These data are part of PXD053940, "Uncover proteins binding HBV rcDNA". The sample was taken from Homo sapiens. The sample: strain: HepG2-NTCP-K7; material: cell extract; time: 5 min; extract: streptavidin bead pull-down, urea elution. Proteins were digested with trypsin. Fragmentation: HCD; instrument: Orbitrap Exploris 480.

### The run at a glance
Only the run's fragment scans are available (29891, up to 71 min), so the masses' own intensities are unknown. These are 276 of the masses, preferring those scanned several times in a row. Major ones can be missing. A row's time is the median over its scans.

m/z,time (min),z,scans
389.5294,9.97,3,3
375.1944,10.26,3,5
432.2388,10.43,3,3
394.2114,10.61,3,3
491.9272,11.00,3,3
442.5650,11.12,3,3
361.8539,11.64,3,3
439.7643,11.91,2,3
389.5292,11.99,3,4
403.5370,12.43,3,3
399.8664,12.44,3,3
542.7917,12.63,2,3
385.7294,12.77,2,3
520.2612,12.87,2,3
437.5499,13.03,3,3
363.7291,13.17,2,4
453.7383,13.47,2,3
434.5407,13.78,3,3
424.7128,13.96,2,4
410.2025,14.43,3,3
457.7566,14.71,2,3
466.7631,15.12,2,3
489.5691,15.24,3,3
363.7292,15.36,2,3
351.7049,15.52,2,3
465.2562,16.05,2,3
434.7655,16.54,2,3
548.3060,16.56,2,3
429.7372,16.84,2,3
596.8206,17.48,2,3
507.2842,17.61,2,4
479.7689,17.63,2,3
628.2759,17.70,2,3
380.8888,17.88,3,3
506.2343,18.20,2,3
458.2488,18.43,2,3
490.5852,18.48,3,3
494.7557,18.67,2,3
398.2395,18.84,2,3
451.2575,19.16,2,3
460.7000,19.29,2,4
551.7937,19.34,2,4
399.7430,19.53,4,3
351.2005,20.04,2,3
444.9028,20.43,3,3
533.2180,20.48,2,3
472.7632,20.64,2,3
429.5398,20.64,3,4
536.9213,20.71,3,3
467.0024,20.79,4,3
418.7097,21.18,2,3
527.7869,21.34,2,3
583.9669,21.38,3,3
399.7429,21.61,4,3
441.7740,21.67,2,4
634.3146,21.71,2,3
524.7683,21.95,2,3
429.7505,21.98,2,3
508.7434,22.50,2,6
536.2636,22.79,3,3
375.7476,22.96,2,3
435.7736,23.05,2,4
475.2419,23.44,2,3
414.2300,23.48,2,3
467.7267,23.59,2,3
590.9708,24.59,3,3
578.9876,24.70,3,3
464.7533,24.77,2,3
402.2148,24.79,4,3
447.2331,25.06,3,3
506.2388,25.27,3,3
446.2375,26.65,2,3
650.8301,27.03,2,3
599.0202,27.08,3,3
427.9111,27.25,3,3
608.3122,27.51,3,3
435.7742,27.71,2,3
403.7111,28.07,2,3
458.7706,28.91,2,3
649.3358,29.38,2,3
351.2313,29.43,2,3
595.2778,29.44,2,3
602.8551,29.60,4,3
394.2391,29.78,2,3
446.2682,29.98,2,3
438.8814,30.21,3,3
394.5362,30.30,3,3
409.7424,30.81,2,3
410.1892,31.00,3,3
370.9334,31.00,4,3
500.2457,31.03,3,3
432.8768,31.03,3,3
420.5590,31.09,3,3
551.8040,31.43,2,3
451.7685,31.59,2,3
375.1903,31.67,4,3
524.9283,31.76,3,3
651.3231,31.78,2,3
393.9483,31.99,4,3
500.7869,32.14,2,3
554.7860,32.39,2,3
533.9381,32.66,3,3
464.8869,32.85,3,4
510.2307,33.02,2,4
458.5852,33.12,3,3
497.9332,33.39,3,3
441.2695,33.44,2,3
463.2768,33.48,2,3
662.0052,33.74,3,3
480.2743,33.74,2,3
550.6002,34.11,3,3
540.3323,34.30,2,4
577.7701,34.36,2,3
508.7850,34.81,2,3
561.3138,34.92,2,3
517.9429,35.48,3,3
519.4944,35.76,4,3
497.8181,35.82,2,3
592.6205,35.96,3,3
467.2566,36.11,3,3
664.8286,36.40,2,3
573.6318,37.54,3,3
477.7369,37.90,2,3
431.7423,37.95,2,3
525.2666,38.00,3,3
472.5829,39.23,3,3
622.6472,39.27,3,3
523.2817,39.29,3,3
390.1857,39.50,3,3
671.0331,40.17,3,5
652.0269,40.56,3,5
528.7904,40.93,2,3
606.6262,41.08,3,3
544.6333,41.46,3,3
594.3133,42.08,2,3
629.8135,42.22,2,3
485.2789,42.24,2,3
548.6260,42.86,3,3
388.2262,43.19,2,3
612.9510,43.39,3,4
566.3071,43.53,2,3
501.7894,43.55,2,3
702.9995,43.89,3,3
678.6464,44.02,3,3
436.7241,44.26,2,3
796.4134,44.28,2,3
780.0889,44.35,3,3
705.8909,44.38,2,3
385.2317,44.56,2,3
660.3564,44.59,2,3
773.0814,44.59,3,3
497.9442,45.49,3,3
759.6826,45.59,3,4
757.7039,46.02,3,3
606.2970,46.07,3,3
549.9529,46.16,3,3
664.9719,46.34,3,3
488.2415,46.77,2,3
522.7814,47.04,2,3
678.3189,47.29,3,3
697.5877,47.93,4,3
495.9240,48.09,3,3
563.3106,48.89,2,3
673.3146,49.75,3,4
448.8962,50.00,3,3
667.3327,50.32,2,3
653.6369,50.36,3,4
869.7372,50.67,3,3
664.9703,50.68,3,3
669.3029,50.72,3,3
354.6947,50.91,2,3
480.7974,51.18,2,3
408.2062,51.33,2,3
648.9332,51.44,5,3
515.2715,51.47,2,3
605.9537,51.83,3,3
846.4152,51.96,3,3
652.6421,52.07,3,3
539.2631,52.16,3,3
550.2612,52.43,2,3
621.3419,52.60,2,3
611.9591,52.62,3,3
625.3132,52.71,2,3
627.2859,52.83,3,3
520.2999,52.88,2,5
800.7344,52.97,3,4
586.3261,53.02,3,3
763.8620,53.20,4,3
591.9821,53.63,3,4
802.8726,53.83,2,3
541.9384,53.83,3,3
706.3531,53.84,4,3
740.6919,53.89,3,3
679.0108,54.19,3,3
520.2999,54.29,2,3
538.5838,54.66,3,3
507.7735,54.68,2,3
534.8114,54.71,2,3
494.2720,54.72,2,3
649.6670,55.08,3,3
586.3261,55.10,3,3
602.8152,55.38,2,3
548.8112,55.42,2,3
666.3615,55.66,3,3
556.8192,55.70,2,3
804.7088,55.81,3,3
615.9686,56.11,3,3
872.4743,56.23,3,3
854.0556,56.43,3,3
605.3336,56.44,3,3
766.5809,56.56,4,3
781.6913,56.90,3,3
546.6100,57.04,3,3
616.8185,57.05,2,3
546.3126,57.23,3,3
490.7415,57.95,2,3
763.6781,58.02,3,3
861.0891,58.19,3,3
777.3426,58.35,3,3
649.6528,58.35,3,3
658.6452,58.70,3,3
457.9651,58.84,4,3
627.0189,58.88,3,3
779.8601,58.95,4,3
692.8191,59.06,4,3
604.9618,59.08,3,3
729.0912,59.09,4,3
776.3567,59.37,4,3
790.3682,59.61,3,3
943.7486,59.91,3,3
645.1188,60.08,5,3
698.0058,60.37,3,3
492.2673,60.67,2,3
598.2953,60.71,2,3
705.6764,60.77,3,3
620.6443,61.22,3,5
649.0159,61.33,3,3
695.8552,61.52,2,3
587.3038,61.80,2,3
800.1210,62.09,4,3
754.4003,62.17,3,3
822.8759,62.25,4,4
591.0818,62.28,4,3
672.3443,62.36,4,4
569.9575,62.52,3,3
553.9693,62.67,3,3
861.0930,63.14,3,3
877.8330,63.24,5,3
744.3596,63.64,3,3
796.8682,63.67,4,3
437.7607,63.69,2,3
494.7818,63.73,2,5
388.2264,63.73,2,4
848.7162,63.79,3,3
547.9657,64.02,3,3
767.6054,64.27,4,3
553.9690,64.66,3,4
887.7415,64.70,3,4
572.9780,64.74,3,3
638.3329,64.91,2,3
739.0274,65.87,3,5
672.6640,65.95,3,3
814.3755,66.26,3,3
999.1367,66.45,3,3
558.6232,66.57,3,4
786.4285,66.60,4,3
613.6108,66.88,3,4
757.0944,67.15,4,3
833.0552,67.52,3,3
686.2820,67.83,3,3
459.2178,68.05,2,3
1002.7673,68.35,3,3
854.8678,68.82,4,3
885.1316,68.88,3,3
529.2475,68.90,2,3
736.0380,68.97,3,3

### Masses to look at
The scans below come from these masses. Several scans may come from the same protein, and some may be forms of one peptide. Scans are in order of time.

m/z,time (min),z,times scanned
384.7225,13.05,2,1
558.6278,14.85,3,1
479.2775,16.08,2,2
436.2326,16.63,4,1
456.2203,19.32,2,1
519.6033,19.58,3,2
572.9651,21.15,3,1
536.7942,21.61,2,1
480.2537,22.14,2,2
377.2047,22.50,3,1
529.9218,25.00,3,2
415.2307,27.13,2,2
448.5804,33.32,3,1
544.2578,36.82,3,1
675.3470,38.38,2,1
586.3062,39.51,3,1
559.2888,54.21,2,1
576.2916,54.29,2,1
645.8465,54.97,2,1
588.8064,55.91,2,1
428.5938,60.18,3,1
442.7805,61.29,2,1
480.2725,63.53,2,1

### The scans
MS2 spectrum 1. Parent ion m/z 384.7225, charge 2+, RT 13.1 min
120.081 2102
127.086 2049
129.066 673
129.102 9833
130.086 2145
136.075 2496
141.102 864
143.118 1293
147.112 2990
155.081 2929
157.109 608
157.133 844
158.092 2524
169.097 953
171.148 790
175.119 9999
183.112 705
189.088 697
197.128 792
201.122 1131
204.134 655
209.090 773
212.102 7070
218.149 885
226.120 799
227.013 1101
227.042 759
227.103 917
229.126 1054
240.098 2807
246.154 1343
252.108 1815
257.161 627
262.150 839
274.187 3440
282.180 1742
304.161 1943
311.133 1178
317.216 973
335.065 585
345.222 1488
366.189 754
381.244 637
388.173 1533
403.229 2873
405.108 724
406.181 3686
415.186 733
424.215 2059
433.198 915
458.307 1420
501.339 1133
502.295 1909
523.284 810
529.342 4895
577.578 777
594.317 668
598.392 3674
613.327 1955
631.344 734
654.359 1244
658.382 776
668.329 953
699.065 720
Candidate: QE(-18.01)ALVAR
Confidence: likely
Close rivals: none
From: Spectrin alpha chain, non-erythrocytic 1 (SPTAN1, Q13813), if the peptide is right
Marked peaks:
| m/z | ion |
|---|---|
| 157.109 | y1-18 |
| 158.092 | y1-17 |
| 175.119 | y1 |
| 212.102 | a2 |
| 229.126 | y2-17 |
| 240.098 | b2 |
| 246.154 | y2 |
| 311.133 | b3 |
| 345.222 | y3 |
| 424.215 | b4 |
| 458.307 | y4 |
| 523.284 | b5 |
| 529.342 | y5 |
| 594.317 | b6 |

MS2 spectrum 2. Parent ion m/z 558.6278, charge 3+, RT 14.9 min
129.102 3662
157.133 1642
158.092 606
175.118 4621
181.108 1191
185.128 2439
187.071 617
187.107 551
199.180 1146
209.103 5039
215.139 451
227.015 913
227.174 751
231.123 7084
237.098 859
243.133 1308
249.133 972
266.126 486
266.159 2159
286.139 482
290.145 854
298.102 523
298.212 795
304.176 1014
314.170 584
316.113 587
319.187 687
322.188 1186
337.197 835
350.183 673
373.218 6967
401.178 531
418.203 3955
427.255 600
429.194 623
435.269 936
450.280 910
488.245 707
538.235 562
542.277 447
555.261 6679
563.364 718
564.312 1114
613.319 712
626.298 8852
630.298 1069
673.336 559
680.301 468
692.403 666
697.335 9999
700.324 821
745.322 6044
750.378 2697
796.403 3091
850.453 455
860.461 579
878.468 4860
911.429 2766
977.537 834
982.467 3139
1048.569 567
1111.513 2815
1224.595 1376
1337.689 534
Candidate: KHALLEADVAAHQDR
Confidence: confident
Close rivals: none
From: Spectrin alpha chain, non-erythrocytic 1 (SPTAN1, Q13813)
Marked peaks:
| m/z | ion |
|---|---|
| 157.133 | int AL-28 |
| 158.092 | y1-17 |
| 175.118 | y1 |
| 181.108 | int HA-28 |
| 185.128 | int AL |
| 187.071 | int AD |
| 199.180 | int LL-28 |
| 209.103 | int HA |
| 215.139 | int LE-28 |
| 227.174 | int LL |
| 243.133 | int LE |
| 249.133 | b2-17 |
| 266.126 | int HQ |
| 266.159 | b2 |
| 286.139 | int ADV |
| 290.145 | y2 |
| 298.102 | int EAD-18 |
| 298.212 | int ALL |
| 314.170 | int LEA |
| 316.113 | int EAD |
| 319.187 | b3-18 |
| 322.188 | int HAL |
| 337.197 | b3 |
| 373.218 | b7-18^2 |
| 401.178 | y3-17 |
| 418.203 | y3 |
| 427.255 | int ALLE |
| 429.194 | int LEAD |
| 435.269 | int HALL |
| 450.280 | b4 |
| 538.235 | y4-17 |
| 555.261 | y4 |
| 563.364 | b5 |
| 626.298 | y5 |
| 692.403 | b6 |
| 697.335 | y6 |
| 750.378 | b14^2 |
| 796.403 | y7 |
| 860.461 | b8-18 |
| 878.468 | b8 |
| 911.429 | y8 |
| 977.537 | b9 |
| 982.467 | y9 |
| 1048.569 | b10 |
| 1111.513 | y10 |
| 1224.595 | y11 |

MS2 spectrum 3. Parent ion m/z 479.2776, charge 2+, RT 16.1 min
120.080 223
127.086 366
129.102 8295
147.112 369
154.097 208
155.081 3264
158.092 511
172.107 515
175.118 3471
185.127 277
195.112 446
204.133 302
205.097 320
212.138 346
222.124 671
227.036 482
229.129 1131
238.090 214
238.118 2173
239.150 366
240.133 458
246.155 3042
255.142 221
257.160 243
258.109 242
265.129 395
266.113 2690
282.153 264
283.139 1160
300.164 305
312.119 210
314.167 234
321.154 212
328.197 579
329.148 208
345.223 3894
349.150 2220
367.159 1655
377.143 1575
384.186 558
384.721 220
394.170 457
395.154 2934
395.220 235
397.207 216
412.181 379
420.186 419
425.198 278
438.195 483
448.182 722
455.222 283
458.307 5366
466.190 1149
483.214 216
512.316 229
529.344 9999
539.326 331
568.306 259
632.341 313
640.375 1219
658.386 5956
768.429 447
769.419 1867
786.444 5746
Candidate: (+43.01)-KQEALVAR
Confidence: probable
Close rivals: none
From: Spectrin alpha chain, non-erythrocytic 1 (SPTAN1, Q13813)
Marked peaks:
| m/z | ion |
|---|---|
| 158.092 | y1-17 |
| 172.107 | b1 |
| 175.118 | y1 |
| 185.127 | int AL |
| 229.129 | y2-17 |
| 246.155 | y2 |
| 258.109 | int QE |
| 282.153 | b2-18 |
| 283.139 | b2-17 |
| 300.164 | b2 |
| 328.197 | y3-17 |
| 345.223 | y3 |
| 384.721 | y7-18^2 |
| 412.181 | b3-17 |
| 458.307 | y4 |
| 483.214 | b4-17 |
| 512.316 | y5-17 |
| 529.344 | y5 |
| 640.375 | y6-18 |
| 658.386 | y6 |
| 768.429 | y7-18 |
| 769.419 | y7-17 |
| 786.444 | y7 |

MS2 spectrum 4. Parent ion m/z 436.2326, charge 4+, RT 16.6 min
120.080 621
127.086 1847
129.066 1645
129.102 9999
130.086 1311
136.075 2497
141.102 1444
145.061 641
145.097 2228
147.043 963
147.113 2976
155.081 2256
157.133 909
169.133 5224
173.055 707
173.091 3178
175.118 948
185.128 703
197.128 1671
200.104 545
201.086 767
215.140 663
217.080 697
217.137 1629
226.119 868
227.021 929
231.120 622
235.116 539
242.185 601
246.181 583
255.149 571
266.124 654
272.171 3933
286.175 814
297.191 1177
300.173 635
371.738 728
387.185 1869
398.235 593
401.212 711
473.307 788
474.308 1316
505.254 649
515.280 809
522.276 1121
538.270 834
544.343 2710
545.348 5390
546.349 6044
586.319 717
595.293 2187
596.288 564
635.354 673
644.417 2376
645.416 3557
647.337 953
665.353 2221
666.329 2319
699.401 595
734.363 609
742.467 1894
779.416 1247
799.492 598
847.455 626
Candidate: KH(+57.02)QALQAEIAGHEPR
Confidence: unlikely
Close rivals: none
From: Spectrin alpha chain, non-erythrocytic 1 (SPTAN1, Q13813), if the peptide is right
Marked peaks:
| m/z | ion |
|---|---|
| 175.118 | y1 |
| 272.171 | y2 |
| 401.212 | y3 |
| 505.254 | b4-17 |
| 522.276 | b4 |
| 538.270 | y4 |
| 595.293 | y5 |
| 635.354 | b5 |
| 666.329 | y6 |
| 779.416 | y7 |

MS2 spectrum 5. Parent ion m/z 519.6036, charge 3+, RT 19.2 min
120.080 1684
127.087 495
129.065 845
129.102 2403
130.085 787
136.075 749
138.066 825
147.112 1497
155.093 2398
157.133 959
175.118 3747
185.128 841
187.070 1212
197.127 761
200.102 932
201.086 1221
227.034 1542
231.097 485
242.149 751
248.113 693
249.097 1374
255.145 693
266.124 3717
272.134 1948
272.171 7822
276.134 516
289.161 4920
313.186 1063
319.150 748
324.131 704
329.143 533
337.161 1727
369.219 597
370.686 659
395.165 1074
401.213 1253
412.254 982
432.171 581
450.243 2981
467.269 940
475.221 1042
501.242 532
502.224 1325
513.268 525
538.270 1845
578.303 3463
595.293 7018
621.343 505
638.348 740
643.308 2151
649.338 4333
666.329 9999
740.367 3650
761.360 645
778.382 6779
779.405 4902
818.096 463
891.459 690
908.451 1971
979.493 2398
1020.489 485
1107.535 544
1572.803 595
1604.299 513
Candidate: HQALQAEIAGHEPR
Confidence: confident
Close rivals: none
From: Spectrin alpha chain, non-erythrocytic 1 (SPTAN1, Q13813)
Marked peaks:
| m/z | ion |
|---|---|
| 129.065 | int AG |
| 157.133 | int AL-28 |
| 175.118 | y1 |
| 185.128 | int AL |
| 200.102 | int QA |
| 201.086 | int AE |
| 242.149 | int LQ |
| 248.113 | b2-18 |
| 249.097 | b2-17 |
| 255.145 | y2-17 |
| 266.124 | b2 |
| 272.171 | y2 |
| 313.186 | int QAL |
| 319.150 | b3-18 |
| 324.131 | int GHE |
| 329.143 | int QAE |
| 337.161 | b3 |
| 395.165 | int AGHE |
| 401.213 | y3 |
| 450.243 | b4 |
| 538.270 | y4 |
| 578.303 | b5 |
| 595.293 | y5 |
| 621.343 | a6 |
| 643.308 | b12^2 |
| 649.338 | b6 |
| 666.329 | y6 |
| 761.360 | b7-17 |
| 778.382 | b7 |
| 779.405 | y7 |
| 891.459 | b8 |
| 908.451 | y8 |
| 979.493 | y9 |

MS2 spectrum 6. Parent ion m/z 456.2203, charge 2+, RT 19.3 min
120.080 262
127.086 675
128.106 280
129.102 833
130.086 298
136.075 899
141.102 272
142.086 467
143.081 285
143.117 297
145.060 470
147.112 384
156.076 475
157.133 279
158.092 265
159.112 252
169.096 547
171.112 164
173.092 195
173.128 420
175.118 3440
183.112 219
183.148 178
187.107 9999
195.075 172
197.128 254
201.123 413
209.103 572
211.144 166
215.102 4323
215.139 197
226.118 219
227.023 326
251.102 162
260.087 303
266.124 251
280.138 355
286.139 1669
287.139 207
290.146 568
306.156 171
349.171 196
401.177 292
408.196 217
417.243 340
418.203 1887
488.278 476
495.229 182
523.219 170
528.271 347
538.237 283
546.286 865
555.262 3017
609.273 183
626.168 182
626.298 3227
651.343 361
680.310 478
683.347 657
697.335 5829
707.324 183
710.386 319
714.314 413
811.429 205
Relative to scan 2, this peptide measures about 762.44 Da lighter. Recurring here: scan 2's y1, y2, y3, y4, y5 and y6. Moved by the same mass: scan 2's b9 to 215.102 (b2 here), b10 to 286.139 (b3 here).
Candidate: DVAAHQDR
Confidence: confident
Close rivals: none
From: Spectrin alpha chain, non-erythrocytic 1 (SPTAN1, Q13813)
Marked peaks:
| m/z | ion |
|---|---|
| 143.081 | int AA |
| 143.117 | int VA-28 |
| 158.092 | y1-17 |
| 171.112 | int VA |
| 175.118 | y1 |
| 187.107 | a2 |
| 209.103 | int AH |
| 215.102 | b2 |
| 266.124 | int HQ |
| 280.138 | int AAH |
| 286.139 | b3 |
| 290.146 | y2 |
| 349.171 | y6^2 |
| 401.177 | y3-17 |
| 408.196 | int AAHQ |
| 418.203 | y3 |
| 538.237 | y4-17 |
| 555.262 | y4 |
| 609.273 | y5-17 |
| 626.298 | y5 |
| 680.310 | y6-17 |
| 697.335 | y6 |

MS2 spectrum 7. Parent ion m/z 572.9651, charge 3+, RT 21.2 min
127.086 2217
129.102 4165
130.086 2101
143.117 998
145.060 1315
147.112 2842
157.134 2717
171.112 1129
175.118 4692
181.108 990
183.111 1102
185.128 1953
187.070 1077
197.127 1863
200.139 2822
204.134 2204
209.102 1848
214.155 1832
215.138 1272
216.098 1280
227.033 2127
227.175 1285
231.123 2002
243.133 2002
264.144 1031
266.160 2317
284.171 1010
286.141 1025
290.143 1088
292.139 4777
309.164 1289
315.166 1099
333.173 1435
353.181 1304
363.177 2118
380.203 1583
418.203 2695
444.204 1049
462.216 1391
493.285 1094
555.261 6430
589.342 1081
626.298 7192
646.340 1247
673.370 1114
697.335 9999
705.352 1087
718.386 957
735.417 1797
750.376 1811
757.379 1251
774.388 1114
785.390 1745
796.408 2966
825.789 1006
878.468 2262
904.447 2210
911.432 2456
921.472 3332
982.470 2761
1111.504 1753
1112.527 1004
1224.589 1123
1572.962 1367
Relative to scan 2, the neutral mass is about 43.01 Da heavier. Shared peaks include scan 2's y4, y5, y6, y7, y8, y9, y10 and y11. Moved by the same mass: that scan's b2 to 309.164, b3 to 380.203, b4 to 493.285, b6 to 735.417, b8 to 921.472.
Candidate: (+43.01)-KHALLEADVAAHQDR
Confidence: likely
Close rivals: K(+43.01)HALLEADVAAHQDR - unlikely
From: Spectrin alpha chain, non-erythrocytic 1 (SPTAN1, Q13813), if the peptide is right
Marked peaks (best match):
| m/z | ion |
|---|---|
| 143.117 | int VA-28 |
| 157.134 | int AL-28 |
| 171.112 | int VA |
| 175.118 | y1 |
| 181.108 | int HA-28 |
| 185.128 | int AL |
| 187.070 | int AD |
| 209.102 | int HA |
| 215.138 | int LE-28 |
| 227.175 | int LL |
| 243.133 | int LE |
| 286.141 | int ADV |
| 290.143 | y2 |
| 292.139 | b2-17 |
| 309.164 | b2 |
| 363.177 | b3-17 |
| 380.203 | b3 |
| 418.203 | y3 |
| 493.285 | b4 |
| 555.261 | y4 |
| 589.342 | b5-17 |
| 626.298 | y5 |
| 697.335 | y6 |
| 718.386 | b6-17 |
| 735.417 | b6 |
| 796.408 | y7 |
| 904.447 | b8-17 |
| 911.432 | y8 |
| 921.472 | b8 |
| 982.470 | y9 |
| 1111.504 | y10 |
| 1224.589 | y11 |

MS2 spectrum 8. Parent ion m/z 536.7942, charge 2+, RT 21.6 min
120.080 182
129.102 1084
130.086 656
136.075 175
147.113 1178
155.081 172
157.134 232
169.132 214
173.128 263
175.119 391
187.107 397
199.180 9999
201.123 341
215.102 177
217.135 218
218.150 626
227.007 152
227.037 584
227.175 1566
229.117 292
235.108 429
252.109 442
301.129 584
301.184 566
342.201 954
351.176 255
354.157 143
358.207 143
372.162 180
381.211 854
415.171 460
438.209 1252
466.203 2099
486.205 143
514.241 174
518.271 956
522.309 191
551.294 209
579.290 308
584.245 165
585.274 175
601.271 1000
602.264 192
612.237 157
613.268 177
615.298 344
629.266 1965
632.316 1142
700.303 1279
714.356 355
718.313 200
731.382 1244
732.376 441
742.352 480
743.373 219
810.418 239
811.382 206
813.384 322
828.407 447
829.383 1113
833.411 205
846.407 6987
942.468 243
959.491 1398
Candidate: LIDVNHYAK
Confidence: confident
Close rivals: none
From: Spectrin alpha chain, non-erythrocytic 1 (SPTAN1, Q13813)
Marked peaks:
| m/z | ion |
|---|---|
| 129.102 | y1-18 |
| 130.086 | y1-17 |
| 136.075 | immonium Y |
| 147.113 | y1 |
| 187.107 | int DV-28 |
| 199.180 | a2 |
| 201.123 | y2-17 |
| 215.102 | int DV |
| 218.150 | y2 |
| 227.175 | b2 |
| 229.117 | int ID |
| 235.108 | int YA |
| 252.109 | int NH |
| 301.129 | int HY |
| 342.201 | b3 |
| 351.176 | int VNH |
| 381.211 | y3 |
| 415.171 | int NHY |
| 466.203 | int DVNH |
| 486.205 | int NHYA |
| 514.241 | int VNHY |
| 518.271 | y4 |
| 632.316 | y5 |
| 714.356 | y6-17 |
| 731.382 | y6 |
| 829.383 | y7-17 |
| 846.407 | y7 |
| 942.468 | y8-17 |
| 959.491 | y8 |

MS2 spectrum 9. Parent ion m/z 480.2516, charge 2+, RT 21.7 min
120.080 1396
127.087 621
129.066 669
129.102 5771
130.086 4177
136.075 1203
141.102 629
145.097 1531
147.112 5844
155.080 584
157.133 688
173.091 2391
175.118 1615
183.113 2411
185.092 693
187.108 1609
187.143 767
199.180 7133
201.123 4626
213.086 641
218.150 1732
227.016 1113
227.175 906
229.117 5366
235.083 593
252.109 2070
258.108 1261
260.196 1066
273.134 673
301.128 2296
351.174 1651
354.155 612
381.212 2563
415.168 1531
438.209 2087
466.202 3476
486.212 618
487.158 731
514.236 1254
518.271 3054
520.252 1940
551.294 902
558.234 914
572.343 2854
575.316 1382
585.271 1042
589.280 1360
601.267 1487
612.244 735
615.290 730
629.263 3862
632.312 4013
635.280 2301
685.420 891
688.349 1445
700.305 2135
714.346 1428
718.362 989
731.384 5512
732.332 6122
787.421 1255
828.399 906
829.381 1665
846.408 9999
Compared with scan 8, the neutral mass is about 113.09 Da lighter. The peaks in common include that scan's y1, y2, y3, y4, y5, y6 and y7. Shifted by that mass: that scan's b3 to 229.117 (b2 here).
Candidate: IDVNHYAK
Confidence: confident
Close rivals: none
From: Spectrin alpha chain, non-erythrocytic 1 (SPTAN1, Q13813)
Marked peaks:
| m/z | ion |
|---|---|
| 129.102 | y1-18 |
| 130.086 | y1-17 |
| 136.075 | immonium Y |
| 147.112 | y1 |
| 201.123 | a2 |
| 218.150 | y2 |
| 229.117 | b2 |
| 351.174 | int VNH |
| 381.212 | y3 |
| 466.202 | int DVNH |
| 514.236 | int VNHY |
| 518.271 | y4 |
| 615.290 | y5-17 |
| 632.312 | y5 |
| 731.384 | y6 |
| 828.399 | y7-18 |
| 829.381 | y7-17 |
| 846.408 | y7 |

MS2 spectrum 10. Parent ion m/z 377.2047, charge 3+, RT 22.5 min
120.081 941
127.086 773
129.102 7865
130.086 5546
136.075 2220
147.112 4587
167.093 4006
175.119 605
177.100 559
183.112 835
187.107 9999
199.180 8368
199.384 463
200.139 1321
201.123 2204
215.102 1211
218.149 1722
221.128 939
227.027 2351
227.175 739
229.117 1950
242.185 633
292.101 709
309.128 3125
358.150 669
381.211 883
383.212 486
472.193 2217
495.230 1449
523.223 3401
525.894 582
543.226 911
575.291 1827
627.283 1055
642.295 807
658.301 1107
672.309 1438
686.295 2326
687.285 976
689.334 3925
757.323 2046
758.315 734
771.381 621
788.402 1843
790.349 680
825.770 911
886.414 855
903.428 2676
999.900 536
Against scan 8, the neutral mass is about 57.02 Da heavier. The peaks in common include that scan's b2, y1, y2 and y3. Shifted by that mass: that scan's y4 to 575.291, y5 to 689.334, y6 to 788.402, y7 to 903.428.
Candidate: LIDVNH(+57.02)YAK
Confidence: probable
Close rivals: none
From: Spectrin alpha chain, non-erythrocytic 1 (SPTAN1, Q13813)
Marked peaks:
| m/z | ion |
|---|---|
| 129.102 | y1-18 |
| 130.086 | y1-17 |
| 136.075 | immonium Y |
| 147.112 | y1 |
| 187.107 | int DV-28 |
| 199.180 | a2 |
| 200.139 | y2-18 |
| 201.123 | y2-17 |
| 215.102 | int DV |
| 218.149 | y2 |
| 227.175 | b2 |
| 229.117 | int ID |
| 309.128 | int NH(+57.02) |
| 358.150 | int H(+57.02)Y |
| 381.211 | y3 |
| 472.193 | int NH(+57.02)Y |
| 523.223 | int DVNH(+57.02) |
| 543.226 | int NH(+57.02)YA |
| 575.291 | y4 |
| 672.309 | y5-17 |
| 689.334 | y5 |
| 771.381 | y6-17 |
| 788.402 | y6 |
| 903.428 | y7 |

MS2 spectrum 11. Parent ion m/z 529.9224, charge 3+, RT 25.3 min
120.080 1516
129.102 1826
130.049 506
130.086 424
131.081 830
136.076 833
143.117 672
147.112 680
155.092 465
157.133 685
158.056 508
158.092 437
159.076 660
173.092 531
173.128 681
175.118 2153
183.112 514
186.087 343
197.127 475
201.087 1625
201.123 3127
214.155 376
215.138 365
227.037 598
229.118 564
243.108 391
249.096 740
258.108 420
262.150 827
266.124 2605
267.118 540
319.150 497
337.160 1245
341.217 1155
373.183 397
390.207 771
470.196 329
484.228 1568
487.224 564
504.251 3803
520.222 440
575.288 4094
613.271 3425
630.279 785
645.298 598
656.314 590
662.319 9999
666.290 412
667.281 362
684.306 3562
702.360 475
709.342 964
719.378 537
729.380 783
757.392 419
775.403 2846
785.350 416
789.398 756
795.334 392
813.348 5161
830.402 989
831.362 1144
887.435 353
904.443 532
Candidate: HQAFEAELSANQSR
Confidence: confident
Close rivals: none
From: Spectrin alpha chain, non-erythrocytic 1 (SPTAN1, Q13813)
Marked peaks:
| m/z | ion |
|---|---|
| 120.080 | immonium F |
| 131.081 | int SA-28 |
| 158.092 | y1-17 |
| 159.076 | int SA |
| 173.092 | int EA-28 |
| 173.128 | int LS-28 |
| 175.118 | y1 |
| 183.112 | int LS-18 |
| 186.087 | int AN |
| 201.087 | int EA |
| 201.123 | int LS |
| 243.108 | int NQ |
| 249.096 | b2-17 |
| 262.150 | y2 |
| 266.124 | b2 |
| 319.150 | b3-18 |
| 337.160 | b3 |
| 373.183 | y3-17 |
| 390.207 | y3 |
| 484.228 | b4 |
| 487.224 | y4-17 |
| 504.251 | y4 |
| 575.288 | y5 |
| 613.271 | b5 |
| 645.298 | y6-17 |
| 656.314 | a6 |
| 662.319 | y6 |
| 667.281 | b6-17 |
| 684.306 | b6 |
| 757.392 | y7-18 |
| 775.403 | y7 |
| 785.350 | a7 |
| 795.334 | b7-18 |
| 813.348 | b7 |
| 904.443 | y8 |

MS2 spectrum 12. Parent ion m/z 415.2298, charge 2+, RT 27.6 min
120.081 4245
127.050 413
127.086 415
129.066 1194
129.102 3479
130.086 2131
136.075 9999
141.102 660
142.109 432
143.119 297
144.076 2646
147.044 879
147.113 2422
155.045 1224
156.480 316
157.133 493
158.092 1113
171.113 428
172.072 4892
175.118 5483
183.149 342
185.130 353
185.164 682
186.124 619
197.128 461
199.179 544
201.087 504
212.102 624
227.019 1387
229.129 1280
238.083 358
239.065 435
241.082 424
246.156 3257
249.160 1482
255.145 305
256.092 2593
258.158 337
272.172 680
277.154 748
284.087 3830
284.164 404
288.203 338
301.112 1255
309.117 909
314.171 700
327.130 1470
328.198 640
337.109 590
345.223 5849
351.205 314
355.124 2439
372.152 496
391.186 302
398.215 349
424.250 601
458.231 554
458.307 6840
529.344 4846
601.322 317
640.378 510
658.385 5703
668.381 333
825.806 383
Against scan 3, this peptide measures about 128.10 Da lighter. Shared peaks include that scan's y1, y2, y3, y4, y5 and y6. Shifted by that mass: that scan's b2 to 172.072 (b1 here).
Candidate: (+43.01)-QEALVAR
Confidence: probable
Close rivals: none
From: Spectrin alpha chain, non-erythrocytic 1 (SPTAN1, Q13813)
Marked peaks:
| m/z | ion |
|---|---|
| 143.119 | int VA-28 |
| 144.076 | a1 |
| 157.133 | int AL-28 |
| 158.092 | y1-17 |
| 171.113 | int VA |
| 172.072 | b1 |
| 175.118 | y1 |
| 185.130 | int AL |
| 201.087 | int EA |
| 229.129 | y2-17 |
| 246.156 | y2 |
| 284.087 | b2-17 |
| 301.112 | b2 |
| 314.171 | int EAL |
| 328.198 | y3-17 |
| 345.223 | y3 |
| 355.124 | b3-17 |
| 372.152 | b3 |
| 458.307 | y4 |
| 529.344 | y5 |
| 640.378 | y6-18 |
| 658.385 | y6 |

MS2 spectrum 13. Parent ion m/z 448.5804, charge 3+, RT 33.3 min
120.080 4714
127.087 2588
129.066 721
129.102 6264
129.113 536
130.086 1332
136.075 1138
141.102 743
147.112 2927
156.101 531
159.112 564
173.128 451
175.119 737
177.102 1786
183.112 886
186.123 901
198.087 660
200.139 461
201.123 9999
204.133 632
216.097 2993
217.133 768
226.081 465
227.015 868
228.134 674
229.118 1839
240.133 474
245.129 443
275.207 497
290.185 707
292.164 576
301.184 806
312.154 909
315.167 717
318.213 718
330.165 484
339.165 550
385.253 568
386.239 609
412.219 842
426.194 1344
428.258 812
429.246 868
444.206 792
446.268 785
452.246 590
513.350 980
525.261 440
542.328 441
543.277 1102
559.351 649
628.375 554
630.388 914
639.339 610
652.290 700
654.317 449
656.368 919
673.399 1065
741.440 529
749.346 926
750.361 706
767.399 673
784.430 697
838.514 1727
Candidate: DLTNVQNLQK(+43.01)K
Confidence: probable
Close rivals: none
From: Spectrin alpha chain, non-erythrocytic 1 (SPTAN1, Q13813)
Marked peaks:
| m/z | ion |
|---|---|
| 129.102 | y1-18 |
| 130.086 | y1-17 |
| 147.112 | y1 |
| 201.123 | a2 |
| 229.118 | b2 |
| 301.184 | y2-17 |
| 312.154 | b3-18 |
| 315.167 | int TNV |
| 318.213 | y2 |
| 330.165 | b3 |
| 426.194 | b4-18 |
| 428.258 | y3-18 |
| 429.246 | y3-17 |
| 444.206 | b4 |
| 446.268 | y3 |
| 525.261 | b5-18 |
| 542.328 | y4-17 |
| 543.277 | b5 |
| 559.351 | y4 |
| 656.368 | y5-17 |
| 673.399 | y5 |
| 784.430 | y6-17 |

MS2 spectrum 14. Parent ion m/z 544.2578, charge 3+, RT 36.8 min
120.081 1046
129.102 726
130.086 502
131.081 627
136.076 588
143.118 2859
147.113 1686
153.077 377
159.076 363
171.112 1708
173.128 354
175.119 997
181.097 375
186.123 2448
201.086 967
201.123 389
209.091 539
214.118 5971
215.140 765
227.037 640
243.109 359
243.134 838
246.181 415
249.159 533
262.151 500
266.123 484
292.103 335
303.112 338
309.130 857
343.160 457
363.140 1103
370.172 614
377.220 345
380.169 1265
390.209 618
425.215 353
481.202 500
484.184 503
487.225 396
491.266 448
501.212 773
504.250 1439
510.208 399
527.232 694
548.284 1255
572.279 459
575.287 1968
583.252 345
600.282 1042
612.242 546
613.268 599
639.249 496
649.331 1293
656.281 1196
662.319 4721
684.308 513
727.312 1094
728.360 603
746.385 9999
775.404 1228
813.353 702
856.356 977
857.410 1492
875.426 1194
Relative to scan 11, this peptide measures about 43.01 Da heavier. Recurring here: scan 11's y1, y2, y3, y4, y5, y6 and y7. Shifted by that mass: scan 11's b2 to 309.130, b3 to 380.169, b4 to 527.232, b5 to 656.281, b6 to 727.312.
Candidate: (+43.01)-HQAFEAELSANQSR
Confidence: probable
Close rivals: none
From: Spectrin alpha chain, non-erythrocytic 1 (SPTAN1, Q13813)
Marked peaks:
| m/z | ion |
|---|---|
| 120.081 | immonium F |
| 153.077 | a1 |
| 175.119 | y1 |
| 262.151 | y2 |
| 292.103 | b2-17 |
| 309.130 | b2 |
| 363.140 | b3-17 |
| 380.169 | b3 |
| 390.209 | y3 |
| 487.225 | y4-17 |
| 504.250 | y4 |
| 510.208 | b4-17 |
| 527.232 | b4 |
| 575.287 | y5 |
| 639.249 | b5-17 |
| 656.281 | b5 |
| 662.319 | y6 |
| 727.312 | b6 |
| 775.404 | y7 |
| 856.356 | b7 |

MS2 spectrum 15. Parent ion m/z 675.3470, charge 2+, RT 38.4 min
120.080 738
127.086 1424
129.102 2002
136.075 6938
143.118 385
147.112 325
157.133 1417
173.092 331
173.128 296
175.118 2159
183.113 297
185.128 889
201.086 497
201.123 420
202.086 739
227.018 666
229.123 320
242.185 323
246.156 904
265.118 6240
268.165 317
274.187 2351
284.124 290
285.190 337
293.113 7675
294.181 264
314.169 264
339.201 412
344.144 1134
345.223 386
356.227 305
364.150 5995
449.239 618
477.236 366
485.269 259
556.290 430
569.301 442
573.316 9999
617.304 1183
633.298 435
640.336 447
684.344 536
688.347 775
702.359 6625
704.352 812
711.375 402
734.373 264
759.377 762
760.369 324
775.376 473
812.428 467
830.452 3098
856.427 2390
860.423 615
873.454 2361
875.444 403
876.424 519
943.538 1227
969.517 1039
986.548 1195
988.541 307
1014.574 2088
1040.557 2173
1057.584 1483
Candidate: YEALK(+43.01)EPMVAR
Confidence: probable
Close rivals: none
From: Spectrin alpha chain, non-erythrocytic 1 (SPTAN1, Q13813)
Marked peaks:
| m/z | ion |
|---|---|
| 136.075 | immonium Y |
| 157.133 | int AL-28 |
| 173.092 | int EA-28 |
| 175.118 | y1 |
| 185.128 | int AL |
| 201.086 | int EA |
| 246.156 | y2 |
| 265.118 | a2 |
| 285.190 | int LK(+43.01) |
| 293.113 | b2 |
| 314.169 | int EAL |
| 345.223 | y3 |
| 356.227 | int ALK(+43.01) |
| 364.150 | b3 |
| 449.239 | a4 |
| 477.236 | b4 |
| 485.269 | int EALK(+43.01) |
| 556.290 | y5-17 |
| 573.316 | y5 |
| 684.344 | y6-18 |
| 702.359 | y6 |
| 856.427 | b7-18 |
| 873.454 | y7 |
| 969.517 | y8-17 |
| 986.548 | y8 |
| 1040.557 | y9-17 |
| 1057.584 | y9 |

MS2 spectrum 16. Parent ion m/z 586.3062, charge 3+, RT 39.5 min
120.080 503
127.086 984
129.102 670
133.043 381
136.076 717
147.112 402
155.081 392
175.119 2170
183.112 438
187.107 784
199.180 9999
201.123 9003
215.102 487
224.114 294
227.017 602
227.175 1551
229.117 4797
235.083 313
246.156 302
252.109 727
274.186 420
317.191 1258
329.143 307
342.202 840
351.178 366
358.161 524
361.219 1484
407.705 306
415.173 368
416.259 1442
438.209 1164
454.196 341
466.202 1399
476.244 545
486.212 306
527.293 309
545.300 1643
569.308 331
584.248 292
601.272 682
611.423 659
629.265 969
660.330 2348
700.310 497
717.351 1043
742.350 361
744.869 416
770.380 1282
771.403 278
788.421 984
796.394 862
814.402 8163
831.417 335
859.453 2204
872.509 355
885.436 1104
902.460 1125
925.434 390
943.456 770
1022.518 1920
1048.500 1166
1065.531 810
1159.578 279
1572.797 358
Candidate: unassigned

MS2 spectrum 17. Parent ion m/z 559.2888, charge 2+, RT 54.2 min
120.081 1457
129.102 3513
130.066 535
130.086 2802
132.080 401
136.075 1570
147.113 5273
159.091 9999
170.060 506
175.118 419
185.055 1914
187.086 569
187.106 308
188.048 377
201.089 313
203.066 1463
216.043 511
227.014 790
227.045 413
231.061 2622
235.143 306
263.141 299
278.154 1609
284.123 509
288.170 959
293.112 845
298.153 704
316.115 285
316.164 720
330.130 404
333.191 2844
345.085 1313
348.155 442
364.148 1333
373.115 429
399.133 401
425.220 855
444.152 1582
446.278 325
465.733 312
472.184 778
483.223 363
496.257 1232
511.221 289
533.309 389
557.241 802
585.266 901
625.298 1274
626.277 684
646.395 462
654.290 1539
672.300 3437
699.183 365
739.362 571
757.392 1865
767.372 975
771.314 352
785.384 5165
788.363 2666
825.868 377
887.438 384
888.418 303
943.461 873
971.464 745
Candidate: M(+15.99)NE(-18.01)VISLWK
Confidence: likely
Close rivals: none
From: Spectrin alpha chain, non-erythrocytic 1 (SPTAN1, Q13813), if the peptide is right
Marked peaks:
| m/z | ion |
|---|---|
| 129.102 | y1-18 |
| 130.086 | y1-17 |
| 147.113 | y1 |
| 159.091 | immonium W |
| 316.164 | y2-17 |
| 333.191 | y2 |
| 373.115 | b3 |
| 446.278 | y3 |
| 472.184 | b4 |
| 533.309 | y4 |
| 585.266 | b5 |
| 646.395 | y5 |
| 654.290 | b6-18 |
| 672.300 | b6 |
| 757.392 | a7 |
| 767.372 | b7-18 |
| 785.384 | b7 |
| 971.464 | b8 |

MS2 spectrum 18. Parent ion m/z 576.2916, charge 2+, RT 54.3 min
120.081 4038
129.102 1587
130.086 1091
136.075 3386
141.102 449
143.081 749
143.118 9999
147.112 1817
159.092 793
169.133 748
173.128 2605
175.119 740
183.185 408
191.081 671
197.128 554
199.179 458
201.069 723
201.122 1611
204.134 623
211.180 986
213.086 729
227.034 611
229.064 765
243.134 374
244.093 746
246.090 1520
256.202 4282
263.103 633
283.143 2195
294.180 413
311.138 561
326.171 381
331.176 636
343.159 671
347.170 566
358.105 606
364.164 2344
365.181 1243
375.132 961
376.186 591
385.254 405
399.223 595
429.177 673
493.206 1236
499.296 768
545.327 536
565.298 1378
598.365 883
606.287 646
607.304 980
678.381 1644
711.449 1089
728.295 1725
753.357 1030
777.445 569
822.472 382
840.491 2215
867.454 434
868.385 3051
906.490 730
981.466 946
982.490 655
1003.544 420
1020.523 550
Candidate: MNEVISLW(+31.99)K
Confidence: probable
Close rivals: none
From: Spectrin alpha chain, non-erythrocytic 1 (SPTAN1, Q13813)
Marked peaks:
| m/z | ion |
|---|---|
| 129.102 | y1-18 |
| 130.086 | y1-17 |
| 147.112 | y1 |
| 159.092 | immonium W |
| 229.064 | b2-17 |
| 246.090 | b2 |
| 331.176 | y5-17^2 |
| 347.170 | y2-18 |
| 358.105 | b3-17 |
| 365.181 | y2 |
| 375.132 | b3 |
| 565.298 | y4 |
| 678.381 | y5 |
| 777.445 | y6 |
| 906.490 | y7 |
| 1020.523 | y8 |

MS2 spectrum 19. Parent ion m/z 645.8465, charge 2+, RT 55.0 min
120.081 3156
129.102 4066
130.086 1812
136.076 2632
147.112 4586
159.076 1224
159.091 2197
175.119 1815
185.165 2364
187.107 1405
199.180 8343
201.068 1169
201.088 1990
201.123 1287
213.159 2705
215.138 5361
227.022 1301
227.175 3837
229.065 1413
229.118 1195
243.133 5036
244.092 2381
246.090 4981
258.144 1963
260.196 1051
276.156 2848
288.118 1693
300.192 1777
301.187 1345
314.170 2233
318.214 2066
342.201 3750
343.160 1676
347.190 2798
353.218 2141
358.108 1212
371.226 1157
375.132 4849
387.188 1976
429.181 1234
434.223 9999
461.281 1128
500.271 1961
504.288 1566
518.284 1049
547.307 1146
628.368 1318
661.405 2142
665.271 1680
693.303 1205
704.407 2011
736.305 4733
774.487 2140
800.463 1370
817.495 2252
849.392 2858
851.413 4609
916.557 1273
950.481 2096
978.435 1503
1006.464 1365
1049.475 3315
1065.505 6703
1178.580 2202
Relative to scan 18, the neutral mass is about 139.11 Da heavier. Recurring here: that scan's b2, b3 and y1. Shifted by that mass: scan 18's y2 to 504.288 (y3 here), y4 to 704.407 (y5 here), y5 to 817.495 (y6 here), y6 to 916.557 (y7 here).
Candidate: MNEVISLWK(+43.01)K
Confidence: probable
Close rivals: none
From: Spectrin alpha chain, non-erythrocytic 1 (SPTAN1, Q13813)
Marked peaks:
| m/z | ion |
|---|---|
| 129.102 | y1-18 |
| 130.086 | y1-17 |
| 147.112 | y1 |
| 159.091 | immonium W |
| 229.065 | b2-17 |
| 246.090 | b2 |
| 300.192 | int VIS |
| 301.187 | y2-17 |
| 318.214 | y2 |
| 342.201 | int EVI |
| 343.160 | int NEV |
| 358.108 | b3-17 |
| 375.132 | b3 |
| 504.288 | y3 |
| 704.407 | y5 |
| 800.463 | y6-17 |
| 817.495 | y6 |
| 916.557 | y7 |

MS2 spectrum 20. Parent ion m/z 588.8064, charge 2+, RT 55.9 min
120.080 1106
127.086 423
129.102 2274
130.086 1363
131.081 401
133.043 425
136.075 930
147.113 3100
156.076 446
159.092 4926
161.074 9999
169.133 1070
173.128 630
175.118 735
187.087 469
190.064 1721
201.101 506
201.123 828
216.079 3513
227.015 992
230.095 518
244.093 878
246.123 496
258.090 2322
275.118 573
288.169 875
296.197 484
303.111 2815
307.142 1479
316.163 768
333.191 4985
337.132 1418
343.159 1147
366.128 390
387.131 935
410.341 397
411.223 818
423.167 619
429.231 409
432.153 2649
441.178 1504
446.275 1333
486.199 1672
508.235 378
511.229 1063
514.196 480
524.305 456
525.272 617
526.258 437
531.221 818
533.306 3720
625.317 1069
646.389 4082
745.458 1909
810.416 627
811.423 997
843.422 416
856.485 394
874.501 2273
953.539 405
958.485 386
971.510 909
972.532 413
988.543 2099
Candidate: (+57.02)-MNEVISLWK
Confidence: probable
Close rivals: none
From: Spectrin alpha chain, non-erythrocytic 1 (SPTAN1, Q13813)
Marked peaks:
| m/z | ion |
|---|---|
| 129.102 | y1-18 |
| 130.086 | y1-17 |
| 147.113 | y1 |
| 159.092 | immonium W |
| 161.074 | a1 |
| 173.128 | int IS-28 |
| 201.123 | int IS |
| 244.093 | int NE |
| 275.118 | a2 |
| 303.111 | b2 |
| 316.163 | y2-17 |
| 333.191 | y2 |
| 343.159 | int NEV |
| 429.231 | int EVIS |
| 432.153 | b3 |
| 446.275 | y3 |
| 514.196 | b4-17 |
| 531.221 | b4 |
| 533.306 | y4 |
| 646.389 | y5 |
| 745.458 | y6 |
| 856.485 | y7-18 |
| 874.501 | y7 |
| 971.510 | y8-17 |
| 988.543 | y8 |

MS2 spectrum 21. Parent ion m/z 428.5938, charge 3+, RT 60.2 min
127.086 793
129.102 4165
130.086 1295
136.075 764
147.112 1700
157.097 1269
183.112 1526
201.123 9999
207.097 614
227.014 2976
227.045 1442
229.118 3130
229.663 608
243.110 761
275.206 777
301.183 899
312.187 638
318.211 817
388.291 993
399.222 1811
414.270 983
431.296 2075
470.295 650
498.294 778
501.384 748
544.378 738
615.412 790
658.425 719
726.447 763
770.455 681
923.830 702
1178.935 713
Candidate: DLIGVQNLLK(+43.01)K
Confidence: probable
Close rivals: none
From: Spectrin alpha chain, non-erythrocytic 1 (SPTAN1, Q13813)
Marked peaks:
| m/z | ion |
|---|---|
| 129.102 | y1-18 |
| 130.086 | y1-17 |
| 147.112 | y1 |
| 157.097 | int GV |
| 201.123 | a2 |
| 229.118 | b2 |
| 243.110 | int QN |
| 301.183 | y2-17 |
| 318.211 | y2 |
| 399.222 | b4 |
| 414.270 | y3-17 |
| 431.296 | y3 |
| 470.295 | a5 |
| 498.294 | b5 |
| 544.378 | y4 |
| 658.425 | y5 |

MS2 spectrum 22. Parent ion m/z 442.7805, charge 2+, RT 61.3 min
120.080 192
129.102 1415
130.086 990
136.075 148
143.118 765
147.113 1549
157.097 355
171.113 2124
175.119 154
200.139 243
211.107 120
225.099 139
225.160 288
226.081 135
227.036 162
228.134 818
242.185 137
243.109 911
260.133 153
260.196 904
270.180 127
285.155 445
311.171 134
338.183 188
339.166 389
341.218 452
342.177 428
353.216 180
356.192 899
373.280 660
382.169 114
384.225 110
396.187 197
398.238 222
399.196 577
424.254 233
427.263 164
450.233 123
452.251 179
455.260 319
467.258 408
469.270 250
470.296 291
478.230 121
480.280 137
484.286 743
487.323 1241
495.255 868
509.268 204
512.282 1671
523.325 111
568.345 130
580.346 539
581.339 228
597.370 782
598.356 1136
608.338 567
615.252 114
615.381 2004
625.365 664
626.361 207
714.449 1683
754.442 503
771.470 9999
Candidate: IGVQNLLK
Confidence: confident
Close rivals: none
From: Spectrin alpha chain, non-erythrocytic 1 (SPTAN1, Q13813)
Marked peaks:
| m/z | ion |
|---|---|
| 129.102 | y1-18 |
| 130.086 | y1-17 |
| 143.118 | a2 |
| 147.113 | y1 |
| 157.097 | int GV |
| 171.113 | b2 |
| 200.139 | int VQ-28 |
| 228.134 | int VQ |
| 242.185 | a3 |
| 243.109 | int QN |
| 260.196 | y2 |
| 270.180 | b3 |
| 285.155 | int GVQ |
| 341.218 | int NLL |
| 342.177 | int VQN |
| 356.192 | int QNL |
| 373.280 | y3 |
| 398.238 | b4 |
| 399.196 | int GVQN |
| 455.260 | int VQNL |
| 470.296 | y4-17 |
| 484.286 | a5 |
| 487.323 | y4 |
| 495.255 | b5-17 |
| 512.282 | b5 |
| 597.370 | a6 |
| 598.356 | y5-17 |
| 608.338 | b6-17 |
| 615.381 | y5 |
| 625.365 | b6 |
| 714.449 | y6 |
| 754.442 | y7-17 |
| 771.470 | y7 |

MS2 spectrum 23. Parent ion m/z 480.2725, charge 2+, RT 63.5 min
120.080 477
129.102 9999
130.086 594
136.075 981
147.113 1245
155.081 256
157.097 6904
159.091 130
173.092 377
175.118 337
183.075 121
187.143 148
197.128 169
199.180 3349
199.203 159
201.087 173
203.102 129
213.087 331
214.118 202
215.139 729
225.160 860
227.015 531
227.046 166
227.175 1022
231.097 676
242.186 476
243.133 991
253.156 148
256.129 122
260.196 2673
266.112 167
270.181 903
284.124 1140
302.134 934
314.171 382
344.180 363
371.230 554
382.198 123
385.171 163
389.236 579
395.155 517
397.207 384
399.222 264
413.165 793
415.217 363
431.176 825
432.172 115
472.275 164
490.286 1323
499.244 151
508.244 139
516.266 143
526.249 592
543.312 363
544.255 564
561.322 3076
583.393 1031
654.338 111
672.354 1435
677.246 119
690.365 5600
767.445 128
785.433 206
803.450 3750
Candidate: (+43.01)-LLEATELK
Confidence: probable
Close rivals: none
From: Spectrin alpha chain, non-erythrocytic 1 (SPTAN1, Q13813)
Marked peaks:
| m/z | ion |
|---|---|
| 129.102 | a1 |
| 130.086 | y1-17 |
| 147.113 | y1 |
| 155.081 | int AT-18 |
| 157.097 | b1 |
| 173.092 | int AT |
| 183.075 | int EA-18 |
| 201.087 | int EA |
| 203.102 | int TE-28 |
| 213.087 | int TE-18 |
| 215.139 | int LE-28 |
| 231.097 | int TE |
| 242.186 | a2 |
| 243.133 | int LE |
| 260.196 | y2 |
| 270.181 | b2 |
| 284.124 | int EAT-18 |
| 302.134 | int EAT |
| 314.171 | int LEA |
| 344.180 | int TEL |
| 371.230 | a3 |
| 389.236 | y3 |
| 399.222 | b3 |
| 415.217 | int LEAT |
| 431.176 | int EATE |
| 472.275 | y4-18 |
| 490.286 | y4 |
| 543.312 | y5-18 |
| 561.322 | y5 |
| 672.354 | y6-18 |
| 690.365 | y6 |
| 785.433 | y7-18 |
| 803.450 | y7 |

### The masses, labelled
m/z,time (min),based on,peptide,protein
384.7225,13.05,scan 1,QE(-18.01)ALVAR (uncertain),"SPTAN1, if the peptide is right"
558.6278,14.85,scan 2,KHALLEADVAAHQDR,SPTAN1
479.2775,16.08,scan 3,(+43.01)-KQEALVAR,SPTAN1
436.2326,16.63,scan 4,KH(+57.02)QALQAEIAGHEPR (only a guess),"SPTAN1, if the peptide is right"
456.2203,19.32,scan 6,DVAAHQDR,SPTAN1
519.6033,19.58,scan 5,HQALQAEIAGHEPR,SPTAN1
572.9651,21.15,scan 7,(+43.01)-KHALLEADVAAHQDR (uncertain),"SPTAN1, if the peptide is right"
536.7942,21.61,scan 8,LIDVNHYAK,SPTAN1
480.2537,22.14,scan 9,IDVNHYAK,SPTAN1
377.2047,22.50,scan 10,LIDVNH(+57.02)YAK,SPTAN1
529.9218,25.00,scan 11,HQAFEAELSANQSR,SPTAN1
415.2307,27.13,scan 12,(+43.01)-QEALVAR,SPTAN1
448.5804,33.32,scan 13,DLTNVQNLQK(+43.01)K,SPTAN1
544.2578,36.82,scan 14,(+43.01)-HQAFEAELSANQSR,SPTAN1
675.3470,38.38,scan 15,YEALK(+43.01)EPMVAR,SPTAN1
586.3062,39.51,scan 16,no label,-
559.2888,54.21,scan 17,M(+15.99)NE(-18.01)VISLWK (uncertain),"SPTAN1, if the peptide is right"
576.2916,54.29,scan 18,MNEVISLW(+31.99)K,SPTAN1
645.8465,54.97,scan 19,MNEVISLWK(+43.01)K,SPTAN1
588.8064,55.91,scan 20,(+57.02)-MNEVISLWK,SPTAN1
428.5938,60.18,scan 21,DLIGVQNLLK(+43.01)K,SPTAN1
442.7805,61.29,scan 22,IGVQNLLK,SPTAN1
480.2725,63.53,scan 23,(+43.01)-LLEATELK,SPTAN1

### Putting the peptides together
- Scans 2, 3, 5, 6, 8, 9, 10, 11, 12, 13, 14, 15, 18, 19, 20, 21, 22 and 23: 15 peptides of Spectrin alpha chain, non-erythrocytic 1 (SPTAN1, Q13813). These scans cover residues 614-627, 638-646, 653-670, 709-733, 758-776 and 815-839 of its 2472 residues. Scans 1, 4, 7 and 17 may belong here too.